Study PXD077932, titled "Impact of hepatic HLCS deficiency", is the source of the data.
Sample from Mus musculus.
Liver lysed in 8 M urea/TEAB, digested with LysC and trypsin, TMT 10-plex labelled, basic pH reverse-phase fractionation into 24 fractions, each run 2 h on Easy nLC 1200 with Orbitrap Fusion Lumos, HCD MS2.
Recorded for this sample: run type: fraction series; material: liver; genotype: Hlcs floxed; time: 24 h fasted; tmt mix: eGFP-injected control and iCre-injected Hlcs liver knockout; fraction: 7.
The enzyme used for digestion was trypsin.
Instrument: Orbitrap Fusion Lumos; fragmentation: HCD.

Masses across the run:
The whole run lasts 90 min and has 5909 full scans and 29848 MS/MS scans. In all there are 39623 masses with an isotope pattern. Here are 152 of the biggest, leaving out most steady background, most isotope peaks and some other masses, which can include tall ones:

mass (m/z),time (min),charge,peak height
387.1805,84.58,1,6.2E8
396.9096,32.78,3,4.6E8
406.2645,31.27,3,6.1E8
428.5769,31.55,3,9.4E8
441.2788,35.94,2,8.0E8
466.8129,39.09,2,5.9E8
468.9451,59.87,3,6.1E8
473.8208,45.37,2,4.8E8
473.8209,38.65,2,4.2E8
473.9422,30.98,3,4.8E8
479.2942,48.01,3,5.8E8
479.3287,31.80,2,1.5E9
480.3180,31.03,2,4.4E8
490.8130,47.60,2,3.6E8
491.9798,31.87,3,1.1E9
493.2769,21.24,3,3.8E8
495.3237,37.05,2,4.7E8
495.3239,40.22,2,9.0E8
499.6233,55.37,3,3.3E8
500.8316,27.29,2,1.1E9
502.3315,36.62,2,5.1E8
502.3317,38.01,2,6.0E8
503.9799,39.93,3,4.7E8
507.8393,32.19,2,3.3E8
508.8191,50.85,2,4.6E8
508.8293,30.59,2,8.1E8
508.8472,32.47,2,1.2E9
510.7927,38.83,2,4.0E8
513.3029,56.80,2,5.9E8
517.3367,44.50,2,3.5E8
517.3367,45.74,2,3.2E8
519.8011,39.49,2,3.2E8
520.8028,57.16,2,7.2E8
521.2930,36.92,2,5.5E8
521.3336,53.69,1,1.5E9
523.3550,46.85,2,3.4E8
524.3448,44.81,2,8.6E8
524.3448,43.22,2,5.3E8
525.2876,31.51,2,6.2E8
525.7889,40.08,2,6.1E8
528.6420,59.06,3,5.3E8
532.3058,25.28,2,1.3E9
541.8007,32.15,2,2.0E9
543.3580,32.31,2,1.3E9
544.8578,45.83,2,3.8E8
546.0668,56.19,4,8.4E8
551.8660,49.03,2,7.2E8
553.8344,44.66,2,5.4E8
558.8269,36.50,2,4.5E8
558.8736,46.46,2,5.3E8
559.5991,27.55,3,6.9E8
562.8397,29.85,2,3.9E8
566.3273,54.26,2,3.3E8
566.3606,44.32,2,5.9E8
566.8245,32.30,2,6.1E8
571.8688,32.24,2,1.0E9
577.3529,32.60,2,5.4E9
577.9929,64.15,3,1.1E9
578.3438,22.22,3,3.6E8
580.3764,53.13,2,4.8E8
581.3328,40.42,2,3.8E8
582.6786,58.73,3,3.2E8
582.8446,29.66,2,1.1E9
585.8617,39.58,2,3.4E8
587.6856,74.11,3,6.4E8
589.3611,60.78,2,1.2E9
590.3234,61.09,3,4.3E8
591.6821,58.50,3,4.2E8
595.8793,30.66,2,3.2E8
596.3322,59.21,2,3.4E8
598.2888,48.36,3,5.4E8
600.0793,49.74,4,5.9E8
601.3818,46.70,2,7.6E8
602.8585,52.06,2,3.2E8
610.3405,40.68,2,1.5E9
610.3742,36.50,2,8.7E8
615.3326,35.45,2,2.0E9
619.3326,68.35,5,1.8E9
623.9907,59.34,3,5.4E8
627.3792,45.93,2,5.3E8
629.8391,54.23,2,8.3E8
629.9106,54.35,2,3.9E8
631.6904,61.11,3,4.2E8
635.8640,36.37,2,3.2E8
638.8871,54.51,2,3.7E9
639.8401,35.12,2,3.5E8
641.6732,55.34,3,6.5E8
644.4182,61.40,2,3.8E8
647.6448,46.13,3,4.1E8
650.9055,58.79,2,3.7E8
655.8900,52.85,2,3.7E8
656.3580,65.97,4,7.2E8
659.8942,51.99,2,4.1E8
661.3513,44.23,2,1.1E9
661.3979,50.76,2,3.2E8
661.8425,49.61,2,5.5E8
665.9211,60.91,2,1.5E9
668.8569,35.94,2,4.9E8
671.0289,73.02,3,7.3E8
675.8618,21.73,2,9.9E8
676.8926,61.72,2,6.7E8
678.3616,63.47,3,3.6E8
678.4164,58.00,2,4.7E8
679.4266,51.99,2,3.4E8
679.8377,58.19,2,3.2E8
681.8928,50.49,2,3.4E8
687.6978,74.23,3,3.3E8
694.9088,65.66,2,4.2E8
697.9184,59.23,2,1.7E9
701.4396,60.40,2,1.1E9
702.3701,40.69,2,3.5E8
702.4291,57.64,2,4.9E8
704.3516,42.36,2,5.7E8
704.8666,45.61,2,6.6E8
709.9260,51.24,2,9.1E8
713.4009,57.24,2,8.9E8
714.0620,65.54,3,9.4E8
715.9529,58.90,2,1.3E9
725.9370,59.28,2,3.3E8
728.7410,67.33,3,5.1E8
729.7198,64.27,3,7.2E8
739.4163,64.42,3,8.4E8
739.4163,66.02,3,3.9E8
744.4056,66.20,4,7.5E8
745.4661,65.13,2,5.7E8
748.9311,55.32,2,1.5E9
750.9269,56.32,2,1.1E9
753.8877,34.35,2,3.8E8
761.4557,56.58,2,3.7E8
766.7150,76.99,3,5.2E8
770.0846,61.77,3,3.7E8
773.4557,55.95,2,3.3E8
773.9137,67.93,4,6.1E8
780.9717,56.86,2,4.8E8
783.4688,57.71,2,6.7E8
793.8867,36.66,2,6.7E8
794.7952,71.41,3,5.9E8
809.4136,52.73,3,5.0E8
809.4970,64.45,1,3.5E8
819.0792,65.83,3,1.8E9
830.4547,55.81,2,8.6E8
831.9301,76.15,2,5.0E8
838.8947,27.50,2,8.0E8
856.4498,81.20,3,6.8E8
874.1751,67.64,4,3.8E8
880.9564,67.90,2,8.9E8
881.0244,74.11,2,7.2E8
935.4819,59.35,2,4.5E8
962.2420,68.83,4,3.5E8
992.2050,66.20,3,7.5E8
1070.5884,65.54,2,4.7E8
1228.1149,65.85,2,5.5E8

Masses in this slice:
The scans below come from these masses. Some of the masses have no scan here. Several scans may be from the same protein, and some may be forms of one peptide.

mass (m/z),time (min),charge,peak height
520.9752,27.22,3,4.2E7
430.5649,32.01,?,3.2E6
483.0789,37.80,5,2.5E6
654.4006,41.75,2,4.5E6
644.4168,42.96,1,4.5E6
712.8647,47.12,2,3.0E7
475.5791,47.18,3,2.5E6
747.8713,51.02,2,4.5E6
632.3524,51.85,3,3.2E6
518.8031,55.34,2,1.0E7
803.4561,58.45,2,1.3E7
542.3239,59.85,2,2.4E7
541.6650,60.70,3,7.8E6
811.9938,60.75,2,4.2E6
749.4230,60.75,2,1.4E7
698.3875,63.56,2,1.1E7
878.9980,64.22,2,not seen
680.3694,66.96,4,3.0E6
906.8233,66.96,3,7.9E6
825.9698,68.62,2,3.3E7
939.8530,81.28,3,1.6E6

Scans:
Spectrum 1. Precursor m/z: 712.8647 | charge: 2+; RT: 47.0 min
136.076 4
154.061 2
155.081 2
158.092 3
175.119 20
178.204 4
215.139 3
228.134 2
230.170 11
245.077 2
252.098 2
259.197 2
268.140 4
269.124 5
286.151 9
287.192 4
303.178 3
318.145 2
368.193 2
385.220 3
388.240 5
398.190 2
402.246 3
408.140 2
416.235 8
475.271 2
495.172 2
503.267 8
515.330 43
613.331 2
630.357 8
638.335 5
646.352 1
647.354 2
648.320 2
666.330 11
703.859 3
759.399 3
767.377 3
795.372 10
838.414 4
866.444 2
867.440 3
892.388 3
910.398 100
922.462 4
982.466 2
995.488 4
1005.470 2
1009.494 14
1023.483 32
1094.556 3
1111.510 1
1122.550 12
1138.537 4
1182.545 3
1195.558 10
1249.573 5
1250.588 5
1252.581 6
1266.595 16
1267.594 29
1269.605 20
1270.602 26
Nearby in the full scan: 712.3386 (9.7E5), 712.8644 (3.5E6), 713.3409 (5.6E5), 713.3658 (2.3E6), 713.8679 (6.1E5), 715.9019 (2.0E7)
Interpreted peaks:
mz,ion
175.119,y1 +R
303.178,y2 +Q
402.246,y3 +V
515.330,y4 +L
630.357,y5 +D
759.399,y6 +E
922.462,y7 +Y
1009.494,y8 +S
1138.537,y9 +E
287.192,b1 +[TMT6plex]-G
416.235,b2 +E
503.267,b3 +S
666.330,b4 +Y
795.372,b5 +E
910.398,b6 +D
1023.483,b7 +L
1122.550,b8 +V
158.092,y1-NH3
286.151,y2-NH3
385.220,y3-NH3
613.331,y5-NH3
648.320,b4-H2O
892.388,b6-H2O
1005.470,b7-H2O
259.197,a1
388.240,a2
475.271,a3
638.335,a4
767.377,a5
995.488,a7
1094.556,a8
703.859,p-H2O(2+)
228.134,internal VQ
245.077,internal ED
408.140,internal YED
495.172,internal SYED
136.076,immonium Y
230.170,cleaved tag
First choice: [TMT6plex]-GESYEDLVQR (prob. 0.99)
Protein: 6-phosphofructo-2-kinase/fructose-2,6-bisphosphatase 1 (Pfkfb1, P70266) (or a close relative)

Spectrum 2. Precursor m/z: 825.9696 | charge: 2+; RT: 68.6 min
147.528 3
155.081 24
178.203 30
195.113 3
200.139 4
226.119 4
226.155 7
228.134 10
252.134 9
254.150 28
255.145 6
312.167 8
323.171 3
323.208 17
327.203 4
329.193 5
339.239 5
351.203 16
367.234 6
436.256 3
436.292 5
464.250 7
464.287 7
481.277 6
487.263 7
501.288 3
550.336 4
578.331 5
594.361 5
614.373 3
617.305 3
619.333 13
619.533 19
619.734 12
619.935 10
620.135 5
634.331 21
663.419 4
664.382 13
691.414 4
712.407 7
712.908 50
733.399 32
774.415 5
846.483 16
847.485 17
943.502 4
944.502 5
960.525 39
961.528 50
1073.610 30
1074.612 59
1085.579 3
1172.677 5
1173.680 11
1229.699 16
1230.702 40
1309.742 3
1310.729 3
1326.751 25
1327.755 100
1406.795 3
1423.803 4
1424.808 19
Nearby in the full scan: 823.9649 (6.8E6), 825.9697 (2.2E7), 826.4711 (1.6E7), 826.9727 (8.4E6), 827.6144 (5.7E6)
Interpreted peaks:
mz,ion
634.331,y5
733.399,y6 +V
960.525,y8 +VQ
367.234,b1 +[TMT6plex]-H
594.361,b3 +RA
691.414,b4 +P
617.305,y5-NH3
943.502,y8-NH3
339.239,a1
First choice: [TMT6plex]-HRAPVQVTDSRR (prob. 0.35); alternatively other (prob. 0.65)
Protein: Oxidoreductase-like domain-containing protein 1 (Oxld1, Q9CR10), if the peptide is right

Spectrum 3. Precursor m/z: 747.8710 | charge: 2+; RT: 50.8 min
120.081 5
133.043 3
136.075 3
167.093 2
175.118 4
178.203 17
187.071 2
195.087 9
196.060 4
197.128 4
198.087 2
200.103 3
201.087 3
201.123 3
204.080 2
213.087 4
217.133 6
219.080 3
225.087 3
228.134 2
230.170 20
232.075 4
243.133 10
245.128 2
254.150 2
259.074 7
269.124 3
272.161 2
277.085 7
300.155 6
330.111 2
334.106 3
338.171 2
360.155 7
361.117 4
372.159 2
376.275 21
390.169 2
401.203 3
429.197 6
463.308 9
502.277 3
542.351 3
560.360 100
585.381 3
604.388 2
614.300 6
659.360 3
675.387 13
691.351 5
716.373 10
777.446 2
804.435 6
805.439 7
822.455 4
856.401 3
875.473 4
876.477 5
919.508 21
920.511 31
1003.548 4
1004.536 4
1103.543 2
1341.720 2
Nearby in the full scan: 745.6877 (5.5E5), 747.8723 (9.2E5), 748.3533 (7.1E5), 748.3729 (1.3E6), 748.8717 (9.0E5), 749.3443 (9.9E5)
Interpreted peaks:
mz,ion
376.275,y1 +K[TMT6plex]
463.308,y2 +S
560.360,y3 +P
675.387,y4 +D
822.455,y5 +F
919.508,y6 +P
187.071,b2 +AD
300.155,b3 +I
429.197,b4 +E
542.351,y3-H2O
272.161,a3
401.203,a4
213.087,internal DP
217.133,internal PF-CO
243.133,internal IE
245.128,internal PF
259.074,internal EM[Oxidation]-H2O
277.085,internal EM[Oxidation]
360.155,internal PFD
372.159,internal IEM[Oxidation]-H2O
390.169,internal IEM[Oxidation]
120.081,immonium F
230.170,cleaved tag
First choice: ADIEM[Oxidation]PFDPSK[TMT6plex] (prob. 0.99)
Protein: Filamin-B (Flnb, Q80X90)

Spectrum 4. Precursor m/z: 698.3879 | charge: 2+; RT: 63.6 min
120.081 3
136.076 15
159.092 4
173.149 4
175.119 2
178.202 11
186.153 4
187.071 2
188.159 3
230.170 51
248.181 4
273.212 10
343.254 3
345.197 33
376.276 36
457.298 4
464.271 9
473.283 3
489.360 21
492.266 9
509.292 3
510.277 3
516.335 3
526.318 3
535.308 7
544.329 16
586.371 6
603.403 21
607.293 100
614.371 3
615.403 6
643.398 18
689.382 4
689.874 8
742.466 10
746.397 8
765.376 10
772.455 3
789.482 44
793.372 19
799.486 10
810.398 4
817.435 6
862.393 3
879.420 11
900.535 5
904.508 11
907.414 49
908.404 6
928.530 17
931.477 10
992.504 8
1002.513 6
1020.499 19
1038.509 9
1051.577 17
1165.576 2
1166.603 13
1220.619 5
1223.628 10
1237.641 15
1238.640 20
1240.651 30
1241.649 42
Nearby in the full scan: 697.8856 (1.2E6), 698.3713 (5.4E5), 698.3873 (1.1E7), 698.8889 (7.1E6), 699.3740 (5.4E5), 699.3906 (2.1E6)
Interpreted peaks:
mz,ion
376.276,y1 +K[TMT6plex]
489.360,y2 +L
603.403,y3 +N
789.482,y4 +W
904.508,y5 +D
1051.577,y6 +F
345.197,b1 +[TMT6plex]-D
492.266,b2 +F
607.293,b3 +D
793.372,b4 +W
907.414,b5 +N
1020.499,b6 +L
586.371,y3-NH3
772.455,y4-NH3
464.271,a2
765.376,a4
879.420,a5
992.504,a6
689.382,p-H2O(2+)
689.874,p-NH3(2+)
120.081,immonium F
159.092,immonium W
230.170,cleaved tag
First choice: [TMT6plex]-DFDWNLK[TMT6plex] (prob. 0.99)
Protein: YTH domain-containing family protein 3 (Ythdf3, Q8BYK6) (or a close relative)

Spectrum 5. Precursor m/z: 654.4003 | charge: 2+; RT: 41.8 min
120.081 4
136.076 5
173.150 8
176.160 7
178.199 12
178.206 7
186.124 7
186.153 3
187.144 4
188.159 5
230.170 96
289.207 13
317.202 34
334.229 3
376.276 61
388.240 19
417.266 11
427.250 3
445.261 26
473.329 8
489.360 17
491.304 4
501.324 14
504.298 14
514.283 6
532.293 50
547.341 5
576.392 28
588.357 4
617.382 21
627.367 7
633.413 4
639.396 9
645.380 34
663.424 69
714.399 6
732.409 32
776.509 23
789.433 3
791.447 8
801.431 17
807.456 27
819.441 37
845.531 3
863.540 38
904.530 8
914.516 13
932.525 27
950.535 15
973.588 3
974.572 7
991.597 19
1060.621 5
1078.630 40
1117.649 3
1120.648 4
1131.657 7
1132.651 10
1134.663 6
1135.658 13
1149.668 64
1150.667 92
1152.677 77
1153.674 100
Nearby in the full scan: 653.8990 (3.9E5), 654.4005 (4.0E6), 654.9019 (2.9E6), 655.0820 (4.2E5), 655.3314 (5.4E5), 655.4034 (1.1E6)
Interpreted peaks:
mz,ion
376.276,y1 +K[TMT6plex]
489.360,y2 +L
576.392,y3 +S
663.424,y4 +S
776.509,y5 +I
863.540,y6 +S
991.597,y7 +Q
317.202,b1 +[TMT6plex]-S
445.261,b2 +Q
532.293,b3 +S
645.380,b4 +I
732.409,b5 +S
819.441,b6 +S
932.525,b7 +L
845.531,y6-H2O
973.588,y7-H2O
974.572,y7-NH3
427.250,b2-H2O
514.283,b3-H2O
627.367,b4-H2O
714.399,b5-H2O
801.431,b6-H2O
914.516,b7-H2O
289.207,a1
417.266,a2
504.298,a3
617.382,a4
791.447,a6
904.530,a7
230.170,cleaved tag
First choice: [TMT6plex]-SQSISSLK[TMT6plex] (prob. 0.99)
Protein: 6-phosphofructo-2-kinase/fructose-2,6-bisphosphatase 1 (Pfkfb1, P70266)

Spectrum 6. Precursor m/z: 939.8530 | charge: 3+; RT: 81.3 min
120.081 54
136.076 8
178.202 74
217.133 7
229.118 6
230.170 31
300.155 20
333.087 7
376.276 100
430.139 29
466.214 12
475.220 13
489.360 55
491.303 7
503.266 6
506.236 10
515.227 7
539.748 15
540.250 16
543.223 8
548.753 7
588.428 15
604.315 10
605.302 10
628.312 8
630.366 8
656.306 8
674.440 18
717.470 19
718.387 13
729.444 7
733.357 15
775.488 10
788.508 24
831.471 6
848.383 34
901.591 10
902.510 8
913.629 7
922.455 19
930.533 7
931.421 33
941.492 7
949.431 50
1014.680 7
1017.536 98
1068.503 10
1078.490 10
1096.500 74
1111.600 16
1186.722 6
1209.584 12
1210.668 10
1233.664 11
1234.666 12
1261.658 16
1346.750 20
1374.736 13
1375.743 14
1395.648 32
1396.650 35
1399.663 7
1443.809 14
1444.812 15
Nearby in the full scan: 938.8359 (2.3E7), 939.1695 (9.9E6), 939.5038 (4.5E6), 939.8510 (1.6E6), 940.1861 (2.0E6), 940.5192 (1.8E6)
Interpreted peaks:
mz,ion
376.276,y1 +K[TMT6plex]
489.360,y2 +L
588.428,y3 +V
717.470,y4 +E
788.508,y5 +A
901.591,y6 +L
1014.680,y7 +L
1186.722,y9 +GD
1346.750,y10 +C[Carbamidomethyl]
1443.809,y11 +P
506.236,b4
605.302,b5 +V
718.387,b6 +I
831.471,b7 +L
902.510,b8 +A
1017.536,b9 +D
1261.658,b11 +PF
1374.736,b12 +I
1233.664,a11
300.155,internal LAD
333.087,internal C[Carbamidomethyl]GD
430.139,internal PC[Carbamidomethyl]GD
543.223,internal PC[Carbamidomethyl]GDL
656.306,internal PC[Carbamidomethyl]GDLL
120.081,immonium F
230.170,cleaved tag
1234.666,a11 iso1
1375.743,b12 iso1
1444.812,y11 iso1
First choice: SRFDVILADPFIPC[Carbamidomethyl]GDLLAEVLK[TMT6plex] (prob. 0.99)
Protein: UDP-glucuronosyltransferase (Ugt2b34, Q8K154)

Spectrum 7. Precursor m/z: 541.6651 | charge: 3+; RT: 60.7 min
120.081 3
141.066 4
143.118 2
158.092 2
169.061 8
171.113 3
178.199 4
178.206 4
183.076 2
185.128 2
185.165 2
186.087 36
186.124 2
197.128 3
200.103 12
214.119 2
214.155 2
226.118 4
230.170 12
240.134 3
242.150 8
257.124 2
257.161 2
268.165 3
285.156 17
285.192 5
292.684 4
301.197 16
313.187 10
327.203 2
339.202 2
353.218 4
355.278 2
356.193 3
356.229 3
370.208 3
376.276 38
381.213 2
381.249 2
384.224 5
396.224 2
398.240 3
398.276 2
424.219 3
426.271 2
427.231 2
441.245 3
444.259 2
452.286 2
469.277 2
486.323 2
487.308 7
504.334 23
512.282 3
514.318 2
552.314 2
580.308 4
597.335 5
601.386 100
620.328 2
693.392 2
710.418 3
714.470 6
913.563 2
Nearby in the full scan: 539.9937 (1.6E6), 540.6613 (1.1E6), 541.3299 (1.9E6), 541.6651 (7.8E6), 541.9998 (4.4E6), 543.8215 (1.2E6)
Interpreted peaks:
mz,ion
376.276,y1 +K[TMT6plex]
504.334,y2 +Q
601.386,y3 +P
301.197,y3(2+)
714.470,y4 +I
913.563,y6 +AQ
186.087,b2 +AN
285.156,b3 +V
398.240,b4 +I
469.277,b5 +A
597.335,b7 +AG
710.418,b8 +L
486.323,y2-H2O
487.308,y2-NH3
292.684,y3-NH3(2+)
169.061,b2-NH3
381.213,b4-NH3
580.308,b7-NH3
693.392,b8-NH3
158.092,a2
257.161,a3
143.118,internal GL-CO
171.113,internal GL
185.128,internal IA
186.124,internal NV-CO
200.103,internal AQ
214.119,internal NV
214.155,internal QI-CO
226.118,internal PQ
242.150,internal QI
313.187,internal LAQ
327.203,internal NVI
339.202,internal QIP
370.208,internal GLAQ
426.271,internal LAQI
230.170,cleaved tag
First choice: ANVIAAGLAQIPQK[TMT6plex] (prob. 0.99)
Protein: UDP-glucuronosyltransferase (Ugt2b34, Q8K154)

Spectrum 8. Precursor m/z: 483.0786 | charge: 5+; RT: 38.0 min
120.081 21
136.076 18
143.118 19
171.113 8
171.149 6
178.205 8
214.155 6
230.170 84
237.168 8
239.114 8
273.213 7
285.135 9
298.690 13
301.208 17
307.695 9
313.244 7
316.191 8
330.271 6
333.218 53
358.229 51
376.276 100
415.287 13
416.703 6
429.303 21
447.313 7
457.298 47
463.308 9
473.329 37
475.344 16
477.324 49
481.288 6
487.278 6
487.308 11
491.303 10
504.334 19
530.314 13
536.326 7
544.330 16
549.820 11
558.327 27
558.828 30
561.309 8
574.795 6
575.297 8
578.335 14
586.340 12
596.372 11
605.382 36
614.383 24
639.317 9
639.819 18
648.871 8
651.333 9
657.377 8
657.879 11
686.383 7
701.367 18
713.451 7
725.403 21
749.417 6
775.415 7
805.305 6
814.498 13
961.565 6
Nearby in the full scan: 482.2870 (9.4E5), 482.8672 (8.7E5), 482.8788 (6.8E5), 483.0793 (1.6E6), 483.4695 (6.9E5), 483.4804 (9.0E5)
Interpreted peaks:
mz,ion
376.276,y1 +K[TMT6plex]
477.324,y2 +T
614.383,y3 +H
307.695,y3(2+)
713.451,y4 +V
814.498,y5 +T
961.565,y6 +F
481.288,y6(2+)
549.820,y7(2+) +H
648.871,y9(2+) +PT
301.208,b1 +[TMT6plex]-A
358.229,b2 +G
457.298,b3 +V
586.340,b4 +E
701.367,b5 +N[Deamidated]
558.327,b7(2+) +GK[TMT6plex]
657.377,b9(2+) +PT
596.372,y3-H2O
298.690,y3-H2O(2+)
273.213,a1
429.303,a3
239.114,internal TH
285.135,internal HF
415.287,internal GK[TMT6plex]
530.314,internal N[Deamidated]GK[TMT6plex]
120.081,immonium F
230.170,cleaved tag
558.828,b7(2+) iso1
657.879,b9(2+) iso1
First choice: [TMT6plex]-AGVEN[Deamidated]GK[TMT6plex]PTHFTVHTK[TMT6plex] (prob. 0.99)
Protein: Filamin-B (Flnb, Q80X90)

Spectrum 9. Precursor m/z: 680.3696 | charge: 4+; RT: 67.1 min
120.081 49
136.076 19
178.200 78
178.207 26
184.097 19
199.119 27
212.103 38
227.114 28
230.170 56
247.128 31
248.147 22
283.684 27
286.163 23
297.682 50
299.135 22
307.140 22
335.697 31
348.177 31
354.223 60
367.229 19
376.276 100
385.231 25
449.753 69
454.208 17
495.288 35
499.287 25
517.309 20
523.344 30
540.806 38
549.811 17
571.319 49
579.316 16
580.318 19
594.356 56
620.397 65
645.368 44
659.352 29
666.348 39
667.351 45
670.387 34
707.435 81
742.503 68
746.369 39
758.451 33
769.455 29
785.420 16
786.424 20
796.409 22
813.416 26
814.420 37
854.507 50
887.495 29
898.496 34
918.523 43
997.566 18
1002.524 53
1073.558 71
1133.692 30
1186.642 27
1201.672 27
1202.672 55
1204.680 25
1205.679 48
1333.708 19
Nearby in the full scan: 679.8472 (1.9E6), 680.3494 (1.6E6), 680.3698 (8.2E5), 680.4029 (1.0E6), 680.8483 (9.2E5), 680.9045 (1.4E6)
Interpreted peaks:
mz,ion
376.276,y1 +K[TMT6plex]
523.344,y2 +F
620.397,y3 +P
707.435,y4 +S
918.523,y6 +PN
571.319,b3 +[TMT6plex]-GFH
286.163,b3(2+)
670.387,b4 +V
335.697,b4(2+)
769.455,b5 +V
385.231,b5(2+)
898.496,b6 +E
449.753,b6(2+)
997.566,b7 +V
499.287,b7(2+)
549.811,b8(2+) +T
746.369,b11(2+) +YDD
540.806,b8-H2O(2+)
299.135,internal PNS
120.081,immonium F
136.076,immonium Y
230.170,cleaved tag
First choice: [TMT6plex]-GFHVVEVTYDDVPIPNSPFK[TMT6plex] (prob. 0.99)
Protein: Filamin-B (Flnb, Q80X90)

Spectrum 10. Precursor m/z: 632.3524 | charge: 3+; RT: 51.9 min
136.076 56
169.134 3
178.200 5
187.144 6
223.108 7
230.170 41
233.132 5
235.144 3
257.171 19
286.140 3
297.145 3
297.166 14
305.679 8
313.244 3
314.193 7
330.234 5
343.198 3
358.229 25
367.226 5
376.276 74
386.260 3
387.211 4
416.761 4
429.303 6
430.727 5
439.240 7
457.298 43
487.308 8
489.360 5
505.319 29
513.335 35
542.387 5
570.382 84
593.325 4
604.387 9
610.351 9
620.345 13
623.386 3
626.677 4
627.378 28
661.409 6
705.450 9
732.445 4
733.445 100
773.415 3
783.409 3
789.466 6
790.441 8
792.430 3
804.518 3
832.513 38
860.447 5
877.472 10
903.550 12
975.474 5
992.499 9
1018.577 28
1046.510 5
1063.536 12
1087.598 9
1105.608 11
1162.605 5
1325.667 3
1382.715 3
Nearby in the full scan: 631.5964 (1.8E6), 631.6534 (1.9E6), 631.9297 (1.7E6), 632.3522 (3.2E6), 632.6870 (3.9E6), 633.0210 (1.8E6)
Interpreted peaks:
mz,ion
376.276,y1 +K[TMT6plex]
513.335,y2 +H
257.171,y2(2+)
627.378,y3 +N
314.193,y3(2+)
790.441,y4 +Y
877.472,y5 +S
439.240,y5(2+)
992.499,y6 +D
1063.536,y7 +A
1162.605,y8 +V
1325.667,y9 +Y
358.229,b1 +[TMT6plex]-Q
457.298,b2 +V
570.382,b3 +L
733.445,b4 +Y
832.513,b5 +V
903.550,b6 +A
1018.577,b7 +D
1105.608,b8 +S
1382.715,b10 +YN
610.351,y3-NH3
305.679,y3-NH3(2+)
773.415,y4-NH3
387.211,y4-NH3(2+)
860.447,y5-NH3
430.727,y5-NH3(2+)
975.474,y6-NH3
1046.510,y7-NH3
1087.598,b8-H2O
330.234,a1
429.303,a2
542.387,a3
705.450,a4
804.518,a5
626.677,p-NH3(3+)
286.140,internal VAD
136.076,immonium Y
230.170,cleaved tag
First choice: [TMT6plex]-QVLYVADSYNHK[TMT6plex] (prob. 0.99)
Protein: NHL repeat-containing protein 2 (Nhlrc2, Q8BZW8)

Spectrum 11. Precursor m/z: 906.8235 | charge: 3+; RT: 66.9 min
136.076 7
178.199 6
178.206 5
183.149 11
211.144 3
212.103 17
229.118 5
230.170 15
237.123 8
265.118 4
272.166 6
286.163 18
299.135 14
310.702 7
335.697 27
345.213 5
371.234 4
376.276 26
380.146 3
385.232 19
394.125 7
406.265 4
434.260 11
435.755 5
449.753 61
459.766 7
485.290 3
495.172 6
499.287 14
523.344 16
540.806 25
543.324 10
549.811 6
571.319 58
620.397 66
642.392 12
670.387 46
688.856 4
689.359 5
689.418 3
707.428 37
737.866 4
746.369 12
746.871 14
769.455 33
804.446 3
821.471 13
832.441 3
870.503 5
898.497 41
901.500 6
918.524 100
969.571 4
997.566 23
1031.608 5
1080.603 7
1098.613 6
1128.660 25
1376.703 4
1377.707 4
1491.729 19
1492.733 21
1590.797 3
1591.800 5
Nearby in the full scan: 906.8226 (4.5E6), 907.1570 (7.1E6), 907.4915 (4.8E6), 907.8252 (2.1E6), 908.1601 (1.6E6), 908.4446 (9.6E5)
Same neutral mass as scan 9, in a different charge state and at about the same time. Recurring here: that scan's b7(2+), b8(2+), b11(2+), y1, y2, y3, y4 and y6.
Interpreted peaks:
mz,ion
376.276,y1 +K[TMT6plex]
523.344,y2 +F
620.397,y3 +P
310.702,y3(2+)
707.428,y4 +S
821.471,y5 +N
918.524,y6 +P
459.766,y6(2+)
1031.608,y7 +I
1128.660,y8 +P
434.260,b2 +[TMT6plex]-GF
571.319,b3 +H
286.163,b3(2+)
670.387,b4 +V
335.697,b4(2+)
769.455,b5 +V
385.232,b5(2+)
898.497,b6 +E
449.753,b6(2+)
997.566,b7 +V
499.287,b7(2+)
1098.613,b8 +T
549.811,b8(2+)
1376.703,b10 +YD
688.856,b10(2+)
1491.729,b11 +D
746.369,b11(2+)
1590.797,b12 +V
689.418,y4-H2O
345.213,y4-H2O(2+)
804.446,y5-NH3
901.500,y6-NH3
1080.603,b8-H2O
540.806,b8-H2O(2+)
406.265,a2
543.324,a3
642.392,a4
870.503,a6
969.571,a7
183.149,internal PI-CO
211.144,internal PI
212.103,internal PN
229.118,internal VE
237.123,internal TY-CO
265.118,internal TY
299.135,internal PNS
380.146,internal TYD
394.125,internal YDD
495.172,internal TYDD
136.076,immonium Y
230.170,cleaved tag
689.359,b10(2+) iso1
746.871,b11(2+) iso1
1377.707,b10 iso1
1492.733,b11 iso1
1591.800,b12 iso1
First choice: [TMT6plex]-GFHVVEVTYDDVPIPNSPFK[TMT6plex] (prob. 0.99)
Protein: Filamin-B (Flnb, Q80X90)

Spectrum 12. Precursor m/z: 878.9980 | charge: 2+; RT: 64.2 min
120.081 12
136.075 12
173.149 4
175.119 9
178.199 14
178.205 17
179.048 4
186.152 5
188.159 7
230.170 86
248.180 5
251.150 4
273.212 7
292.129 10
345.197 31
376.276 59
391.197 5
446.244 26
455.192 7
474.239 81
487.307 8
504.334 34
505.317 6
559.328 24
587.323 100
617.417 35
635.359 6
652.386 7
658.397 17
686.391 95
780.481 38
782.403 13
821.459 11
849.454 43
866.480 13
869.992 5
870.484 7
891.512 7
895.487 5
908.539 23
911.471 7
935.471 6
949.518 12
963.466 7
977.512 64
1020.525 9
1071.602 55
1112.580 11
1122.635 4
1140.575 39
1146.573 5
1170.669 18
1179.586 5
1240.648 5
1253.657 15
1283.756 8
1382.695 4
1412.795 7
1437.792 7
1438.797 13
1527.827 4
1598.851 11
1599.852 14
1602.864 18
Interpreted peaks:
mz,ion
376.276,y1 +K[TMT6plex]
504.334,y2 +Q
617.417,y3 +L
780.481,y4 +Y
908.539,y5 +Q
1071.602,y6 +Y
1170.669,y7 +V
1283.756,y8 +L
1412.795,y9 +E
345.197,b1 +[TMT6plex]-D
474.239,b2 +E
587.323,b3 +L
686.391,b4 +V
849.454,b5 +Y
977.512,b6 +Q
1140.575,b7 +Y
1253.657,b8 +L
487.307,y2-NH3
891.512,y5-NH3
446.244,a2
559.328,a3
658.397,a4
821.459,a5
949.518,a6
1112.580,a7
869.992,p-H2O(2+)
870.484,p-NH3(2+)
292.129,internal YQ
391.197,internal VYQ
455.192,internal YQY
136.075,immonium Y
230.170,cleaved tag
First choice: [TMT6plex]-DELVYQYLQK[TMT6plex] (prob. 0.99)
Protein: NHL repeat-containing protein 2 (Nhlrc2, Q8BZW8)

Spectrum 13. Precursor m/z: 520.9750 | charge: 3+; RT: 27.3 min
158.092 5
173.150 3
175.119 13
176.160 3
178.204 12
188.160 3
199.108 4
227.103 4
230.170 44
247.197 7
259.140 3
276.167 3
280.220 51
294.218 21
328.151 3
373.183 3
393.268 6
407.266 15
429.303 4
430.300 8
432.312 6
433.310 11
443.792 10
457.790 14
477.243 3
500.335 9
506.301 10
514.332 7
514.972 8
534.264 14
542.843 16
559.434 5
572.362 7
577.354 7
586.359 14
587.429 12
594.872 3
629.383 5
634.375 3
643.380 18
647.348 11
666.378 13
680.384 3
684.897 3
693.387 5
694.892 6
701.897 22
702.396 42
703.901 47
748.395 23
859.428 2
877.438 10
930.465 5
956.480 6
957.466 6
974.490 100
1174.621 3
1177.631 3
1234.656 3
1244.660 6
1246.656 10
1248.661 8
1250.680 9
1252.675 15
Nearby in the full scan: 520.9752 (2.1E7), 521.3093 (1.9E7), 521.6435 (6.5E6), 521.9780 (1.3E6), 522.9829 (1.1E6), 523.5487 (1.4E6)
Interpreted peaks:
mz,ion
175.119,y1 +R
276.167,y2 +T
477.243,y4 +SN
534.264,y5 +G
647.348,y6 +L
748.395,y7 +T
877.438,y8 +E
974.490,y9 +P
587.429,b1 +[TMT6plex]-K[TMT6plex]
294.218,b1(2+)
407.266,b3(2+) +PE
457.790,b4(2+) +T
514.332,b5(2+) +L
542.843,b6(2+) +G
586.359,b7(2+) +S
643.380,b8(2+) +N
158.092,y1-NH3
259.140,y2-NH3
373.183,y3-NH3
859.428,y8-H2O
956.480,y9-H2O
957.466,y9-NH3
577.354,b7-H2O(2+)
634.375,b8-H2O(2+)
684.897,b9-H2O(2+)
559.434,a1
514.972,p-H2O(3+)
199.108,internal PE-CO
227.103,internal PE
328.151,internal PET
230.170,cleaved tag
First choice: [TMT6plex]-K[TMT6plex]PETLGSNTR (prob. 0.99)
Protein: UDP-glucuronosyltransferase (Ugt2b34, Q8K154)

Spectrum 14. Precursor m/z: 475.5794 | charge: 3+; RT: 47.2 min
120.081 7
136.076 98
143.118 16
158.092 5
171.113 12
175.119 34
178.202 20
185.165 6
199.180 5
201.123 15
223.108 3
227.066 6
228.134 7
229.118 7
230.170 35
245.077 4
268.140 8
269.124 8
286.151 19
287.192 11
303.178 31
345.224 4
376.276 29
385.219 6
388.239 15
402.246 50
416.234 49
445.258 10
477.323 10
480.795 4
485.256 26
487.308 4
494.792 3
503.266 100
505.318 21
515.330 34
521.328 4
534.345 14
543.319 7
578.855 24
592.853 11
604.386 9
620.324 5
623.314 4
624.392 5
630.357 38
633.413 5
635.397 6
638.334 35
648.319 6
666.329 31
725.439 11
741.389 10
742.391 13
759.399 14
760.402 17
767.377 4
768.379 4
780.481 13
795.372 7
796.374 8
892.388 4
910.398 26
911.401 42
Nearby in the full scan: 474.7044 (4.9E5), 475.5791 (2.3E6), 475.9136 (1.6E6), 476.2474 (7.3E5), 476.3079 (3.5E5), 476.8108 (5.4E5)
The same neutral mass as scan 1, at another charge and at about the same time. Recurring here: that scan's b5, b6, y1, y2, y3, y4, y5 and y6.
Interpreted peaks:
mz,ion
175.119,y1 +R
303.178,y2 +Q
402.246,y3 +V
515.330,y4 +L
630.357,y5 +D
759.399,y6 +E
287.192,b1 +[TMT6plex]-G
416.234,b2 +E
503.266,b3 +S
666.329,b4 +Y
795.372,b5 +E
910.398,b6 +D
158.092,y1-NH3
286.151,y2-NH3
385.219,y3-NH3
741.389,y6-H2O
485.256,b3-H2O
648.319,b4-H2O
892.388,b6-H2O
388.239,a2
638.334,a4
767.377,a5
201.123,internal DL-CO
227.066,internal ED-H2O
228.134,internal VQ
229.118,internal DL
245.077,internal ED
136.076,immonium Y
230.170,cleaved tag
First choice: [TMT6plex]-GESYEDLVQR (prob. 0.99)
Protein: 6-phosphofructo-2-kinase/fructose-2,6-bisphosphatase 1 (Pfkfb1, P70266) (or a close relative)

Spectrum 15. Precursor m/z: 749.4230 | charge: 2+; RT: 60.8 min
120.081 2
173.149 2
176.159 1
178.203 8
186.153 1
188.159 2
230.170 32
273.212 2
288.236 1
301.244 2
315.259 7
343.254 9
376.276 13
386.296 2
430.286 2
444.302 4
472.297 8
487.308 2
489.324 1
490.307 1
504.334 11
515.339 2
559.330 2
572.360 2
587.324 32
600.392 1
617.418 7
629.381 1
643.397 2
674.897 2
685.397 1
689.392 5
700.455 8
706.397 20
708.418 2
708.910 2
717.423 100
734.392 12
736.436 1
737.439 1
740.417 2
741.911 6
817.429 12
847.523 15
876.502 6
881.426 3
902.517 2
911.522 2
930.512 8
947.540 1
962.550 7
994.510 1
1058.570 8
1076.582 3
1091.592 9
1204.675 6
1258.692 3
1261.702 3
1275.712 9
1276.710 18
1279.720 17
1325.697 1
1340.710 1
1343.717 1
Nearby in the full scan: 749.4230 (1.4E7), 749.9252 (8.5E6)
Interpreted peaks:
mz,ion
376.276,y1 +K[TMT6plex]
504.334,y2 +Q
617.418,y3 +I
911.522,y5 +FM[Oxidation]
343.254,b1 +[TMT6plex]-L
472.297,b2 +E
587.324,b3 +D
734.392,b4 +F
881.426,b5 +M[Oxidation]
994.510,b6 +I
487.308,y2-NH3
600.392,y3-NH3
700.455,y4-CH4SO
847.523,y5-CH4SO
962.550,y6-CH4SO
1091.592,y7-CH4SO
817.429,b5-CH4SO
930.512,b6-CH4SO
1058.570,b7-CH4SO
315.259,a1
444.302,a2
559.330,a3
706.397,a4
717.423,p-CH4SO(2+)
740.417,p-H2O(2+)
120.081,immonium F
230.170,cleaved tag
First choice: [TMT6plex]-LEDFM[Oxidation]IQK[TMT6plex] (prob. 0.99)
Protein: Cytochrome P450 2A12 (Cyp2a12, P56593)

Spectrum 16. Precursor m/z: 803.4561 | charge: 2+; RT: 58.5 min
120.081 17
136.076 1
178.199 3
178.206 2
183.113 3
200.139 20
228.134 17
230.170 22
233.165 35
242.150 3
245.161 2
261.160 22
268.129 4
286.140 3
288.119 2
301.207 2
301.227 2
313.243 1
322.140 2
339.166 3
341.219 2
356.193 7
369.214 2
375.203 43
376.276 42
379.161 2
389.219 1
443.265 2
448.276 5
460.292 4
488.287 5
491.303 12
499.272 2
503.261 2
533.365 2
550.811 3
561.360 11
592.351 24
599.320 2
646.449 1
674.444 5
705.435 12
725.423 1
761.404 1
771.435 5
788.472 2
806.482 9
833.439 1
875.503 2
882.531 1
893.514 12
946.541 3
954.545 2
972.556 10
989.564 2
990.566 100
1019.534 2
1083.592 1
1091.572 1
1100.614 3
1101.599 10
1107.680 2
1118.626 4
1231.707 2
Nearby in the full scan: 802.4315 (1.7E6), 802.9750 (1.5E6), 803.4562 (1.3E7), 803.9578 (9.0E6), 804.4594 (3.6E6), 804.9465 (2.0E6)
Interpreted peaks:
mz,ion
376.276,y1 +K[TMT6plex]
491.303,y2 +D
592.351,y3 +T
705.435,y4 +L
806.482,y5 +T
893.514,y6 +S
990.566,y7 +P
1118.626,y8 +Q
1231.707,y9 +L
261.160,b2 +FI
375.203,b3 +N
488.287,b4 +L
788.472,y5-H2O
875.503,y6-H2O
972.556,y7-H2O
1100.614,y8-H2O
1101.599,y8-NH3
550.811,y8-H2O(2+)
599.320,b5-NH3
233.165,a2
460.292,a4
200.139,internal IN-CO
228.134,internal IN
242.150,internal LQ
268.129,internal PST-H2O
286.140,internal PST
341.219,internal INL
356.193,internal NLQ
120.081,immonium F
230.170,cleaved tag
First choice: FINLQPSTLTDK[TMT6plex] (prob. 0.99)
Protein: Outer mitochondrial transmembrane helix translocase (Atad1, Q9D5T0)

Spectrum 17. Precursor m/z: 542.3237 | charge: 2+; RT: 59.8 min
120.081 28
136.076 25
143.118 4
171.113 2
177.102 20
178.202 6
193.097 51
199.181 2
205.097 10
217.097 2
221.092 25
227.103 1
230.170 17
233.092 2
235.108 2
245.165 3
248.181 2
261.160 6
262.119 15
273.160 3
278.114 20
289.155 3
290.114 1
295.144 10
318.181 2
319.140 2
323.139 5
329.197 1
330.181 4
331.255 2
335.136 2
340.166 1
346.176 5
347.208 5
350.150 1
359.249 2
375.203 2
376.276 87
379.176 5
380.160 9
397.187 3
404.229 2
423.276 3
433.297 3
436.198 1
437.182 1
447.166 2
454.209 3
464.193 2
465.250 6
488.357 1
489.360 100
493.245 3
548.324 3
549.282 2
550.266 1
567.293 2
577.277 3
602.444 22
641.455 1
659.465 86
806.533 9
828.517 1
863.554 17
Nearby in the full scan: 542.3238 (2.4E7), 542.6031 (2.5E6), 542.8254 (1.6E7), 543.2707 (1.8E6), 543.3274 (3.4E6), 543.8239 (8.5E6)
Interpreted peaks:
mz,ion
376.276,y1 +K[TMT6plex]
489.360,y2 +I
602.444,y3 +L
659.465,y4 +G
806.533,y5 +F
863.554,y6 +G
221.092,b2 +GY
278.114,b3 +G
359.249,y1-NH3
641.455,y4-H2O
464.193,b5-H2O
577.277,b6-H2O
193.097,a2
143.118,internal GL-CO
171.113,internal GL
177.102,internal GF-CO
205.097,internal GF
262.119,internal GFG
318.181,internal FGL
375.203,internal GFGL
120.081,immonium F
136.076,immonium Y
230.170,cleaved tag
First choice: GYGFGLIK[TMT6plex] (prob. 0.99)
Protein: Non-selective voltage-gated ion channel VDAC1 (Vdac1, Q60932)

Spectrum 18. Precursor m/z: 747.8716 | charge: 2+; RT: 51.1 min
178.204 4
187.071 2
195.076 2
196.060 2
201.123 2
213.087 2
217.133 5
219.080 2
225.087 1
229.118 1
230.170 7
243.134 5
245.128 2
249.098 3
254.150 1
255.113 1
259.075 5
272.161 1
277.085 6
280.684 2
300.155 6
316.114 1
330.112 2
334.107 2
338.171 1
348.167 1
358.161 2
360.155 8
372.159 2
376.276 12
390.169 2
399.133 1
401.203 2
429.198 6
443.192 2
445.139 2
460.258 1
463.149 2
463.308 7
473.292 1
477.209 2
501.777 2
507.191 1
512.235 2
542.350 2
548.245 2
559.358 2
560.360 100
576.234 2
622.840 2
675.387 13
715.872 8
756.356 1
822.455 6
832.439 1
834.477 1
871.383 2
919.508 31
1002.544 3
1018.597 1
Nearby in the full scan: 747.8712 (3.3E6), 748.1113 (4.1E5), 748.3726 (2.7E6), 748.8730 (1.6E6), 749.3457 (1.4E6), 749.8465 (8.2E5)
The same precursor as scan 3 and at about the same time. Recurring here: scan 3's b3, b4, y1, y2, y3, y4, y5 and y6.
Interpreted peaks:
mz,ion
376.276,y1 +K[TMT6plex]
463.308,y2 +S
560.360,y3 +P
675.387,y4 +D
822.455,y5 +F
919.508,y6 +P
460.258,y6(2+)
187.071,b2 +AD
300.155,b3 +I
429.198,b4 +E
576.234,b5 +M[Oxidation]
542.350,y3-H2O
1002.544,y7-CH4SO
512.235,b5-CH4SO
756.356,b7-CH4SO
871.383,b8-CH4SO
272.161,a3
401.203,a4
715.872,p-CH4SO(2+)
201.123,internal DI-CO
213.087,internal DP
217.133,internal PF-CO
229.118,internal DI
243.134,internal IE
245.128,internal PF
259.075,internal EM[Oxidation]-H2O
277.085,internal EM[Oxidation]
358.161,internal DIE
360.155,internal PFD
372.159,internal IEM[Oxidation]-H2O
390.169,internal IEM[Oxidation]
507.191,internal M[Oxidation]PFD
230.170,cleaved tag
First choice: ADIEM[Oxidation]PFDPSK[TMT6plex] (prob. 0.99)
Protein: Filamin-B (Flnb, Q80X90)

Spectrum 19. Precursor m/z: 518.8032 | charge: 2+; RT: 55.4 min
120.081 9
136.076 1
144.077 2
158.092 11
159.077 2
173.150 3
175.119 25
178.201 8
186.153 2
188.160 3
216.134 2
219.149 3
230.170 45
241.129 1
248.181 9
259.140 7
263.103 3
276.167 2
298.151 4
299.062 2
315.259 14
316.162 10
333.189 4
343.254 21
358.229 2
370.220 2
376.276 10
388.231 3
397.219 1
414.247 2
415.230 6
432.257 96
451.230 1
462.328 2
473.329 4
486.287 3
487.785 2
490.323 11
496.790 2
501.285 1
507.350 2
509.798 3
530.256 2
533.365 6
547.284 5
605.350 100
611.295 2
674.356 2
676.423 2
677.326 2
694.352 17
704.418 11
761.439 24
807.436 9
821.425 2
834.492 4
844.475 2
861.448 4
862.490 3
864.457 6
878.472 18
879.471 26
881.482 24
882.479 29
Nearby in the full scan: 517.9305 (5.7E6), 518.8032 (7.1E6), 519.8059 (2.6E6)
Interpreted peaks:
mz,ion
175.119,y1 +R
276.167,y2 +T
333.189,y3 +G
432.257,y4 +V
547.284,y5 +D
694.352,y6 +F
343.254,b1 +[TMT6plex]-I
490.323,b2 +F
605.350,b3 +D
704.418,b4 +V
761.439,b5 +G
862.490,b6 +T
158.092,y1-NH3
259.140,y2-NH3
316.162,y3-NH3
414.247,y4-H2O
415.230,y4-NH3
530.256,y5-NH3
677.326,y6-NH3
844.475,b6-H2O
315.259,a1
462.328,a2
676.423,a4
834.492,a6
509.798,p-H2O(2+)
159.077,internal GT
263.103,internal FD
120.081,immonium F
230.170,cleaved tag
First choice: [TMT6plex]-IFDVGTR (prob. 0.99)
Protein: 6-phosphofructo-2-kinase/fructose-2,6-bisphosphatase 1 (Pfkfb1, P70266) (or a close relative)

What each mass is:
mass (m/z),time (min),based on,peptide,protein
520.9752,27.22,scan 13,[TMT6plex]-K[TMT6plex]PETLGSNTR,Ugt2b34
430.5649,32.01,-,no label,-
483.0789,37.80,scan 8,[TMT6plex]-AGVEN[Deamidated]GK[TMT6plex]PTHFTVHTK[TMT6plex],Flnb
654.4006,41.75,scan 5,[TMT6plex]-SQSISSLK[TMT6plex],Pfkfb1
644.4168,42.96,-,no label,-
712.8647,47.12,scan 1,[TMT6plex]-GESYEDLVQR,Pfkfb1 (or a close relative)
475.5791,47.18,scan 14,[TMT6plex]-GESYEDLVQR,Pfkfb1 (or a close relative)
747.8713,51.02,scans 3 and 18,ADIEM[Oxidation]PFDPSK[TMT6plex],Flnb
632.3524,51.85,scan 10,[TMT6plex]-QVLYVADSYNHK[TMT6plex],Nhlrc2
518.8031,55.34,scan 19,[TMT6plex]-IFDVGTR,Pfkfb1 (or a close relative)
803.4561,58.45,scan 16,FINLQPSTLTDK[TMT6plex],Atad1
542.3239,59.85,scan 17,GYGFGLIK[TMT6plex],Vdac1
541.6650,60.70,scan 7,ANVIAAGLAQIPQK[TMT6plex],Ugt2b34
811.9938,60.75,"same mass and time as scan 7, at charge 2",ANVIAAGLAQIPQK[TMT6plex],Ugt2b34
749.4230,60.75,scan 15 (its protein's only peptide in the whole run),[TMT6plex]-LEDFM[Oxidation]IQK[TMT6plex],Cyp2a12 (rests on one peptide)
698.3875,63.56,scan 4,[TMT6plex]-DFDWNLK[TMT6plex],Ythdf3 (or a close relative)
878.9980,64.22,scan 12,[TMT6plex]-DELVYQYLQK[TMT6plex],Nhlrc2
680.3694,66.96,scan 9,[TMT6plex]-GFHVVEVTYDDVPIPNSPFK[TMT6plex],Flnb
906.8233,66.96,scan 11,[TMT6plex]-GFHVVEVTYDDVPIPNSPFK[TMT6plex],Flnb
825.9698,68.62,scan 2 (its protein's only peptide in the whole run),[TMT6plex]-HRAPVQVTDSRR (only a guess),"Oxld1, if the peptide is right (rests on one peptide)"
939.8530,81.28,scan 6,SRFDVILADPFIPC[Carbamidomethyl]GDLLAEVLK[TMT6plex],Ugt2b34

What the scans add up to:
- Scans 1, 5, 14 and 19: 3 peptides of 6-phosphofructo-2-kinase/fructose-2,6-bisphosphatase 1 (Pfkfb1, P70266). These scans cover residues 220-226, 293-300 and 365-374 of its 471 residues. 2 of the peptides could also come from a close relative.
- Scans 3, 8, 9, 11 and 18: 3 peptides of Filamin-B (Flnb, Q80X90). These scans cover residues 858-873, 1125-1135 and 1300-1319 of its 2602 residues.
- Scans 6, 7 and 13: 3 peptides of UDP-glucuronosyltransferase (Ugt2b34, Q8K154). These scans cover residues 146-168, 324-337 and 346-355 of its 532 residues.
- Scans 10 and 12: 2 peptides of NHL repeat-containing protein 2 (Nhlrc2, Q8BZW8). These scans cover residues 35-44 and 487-498 of its 725 residues.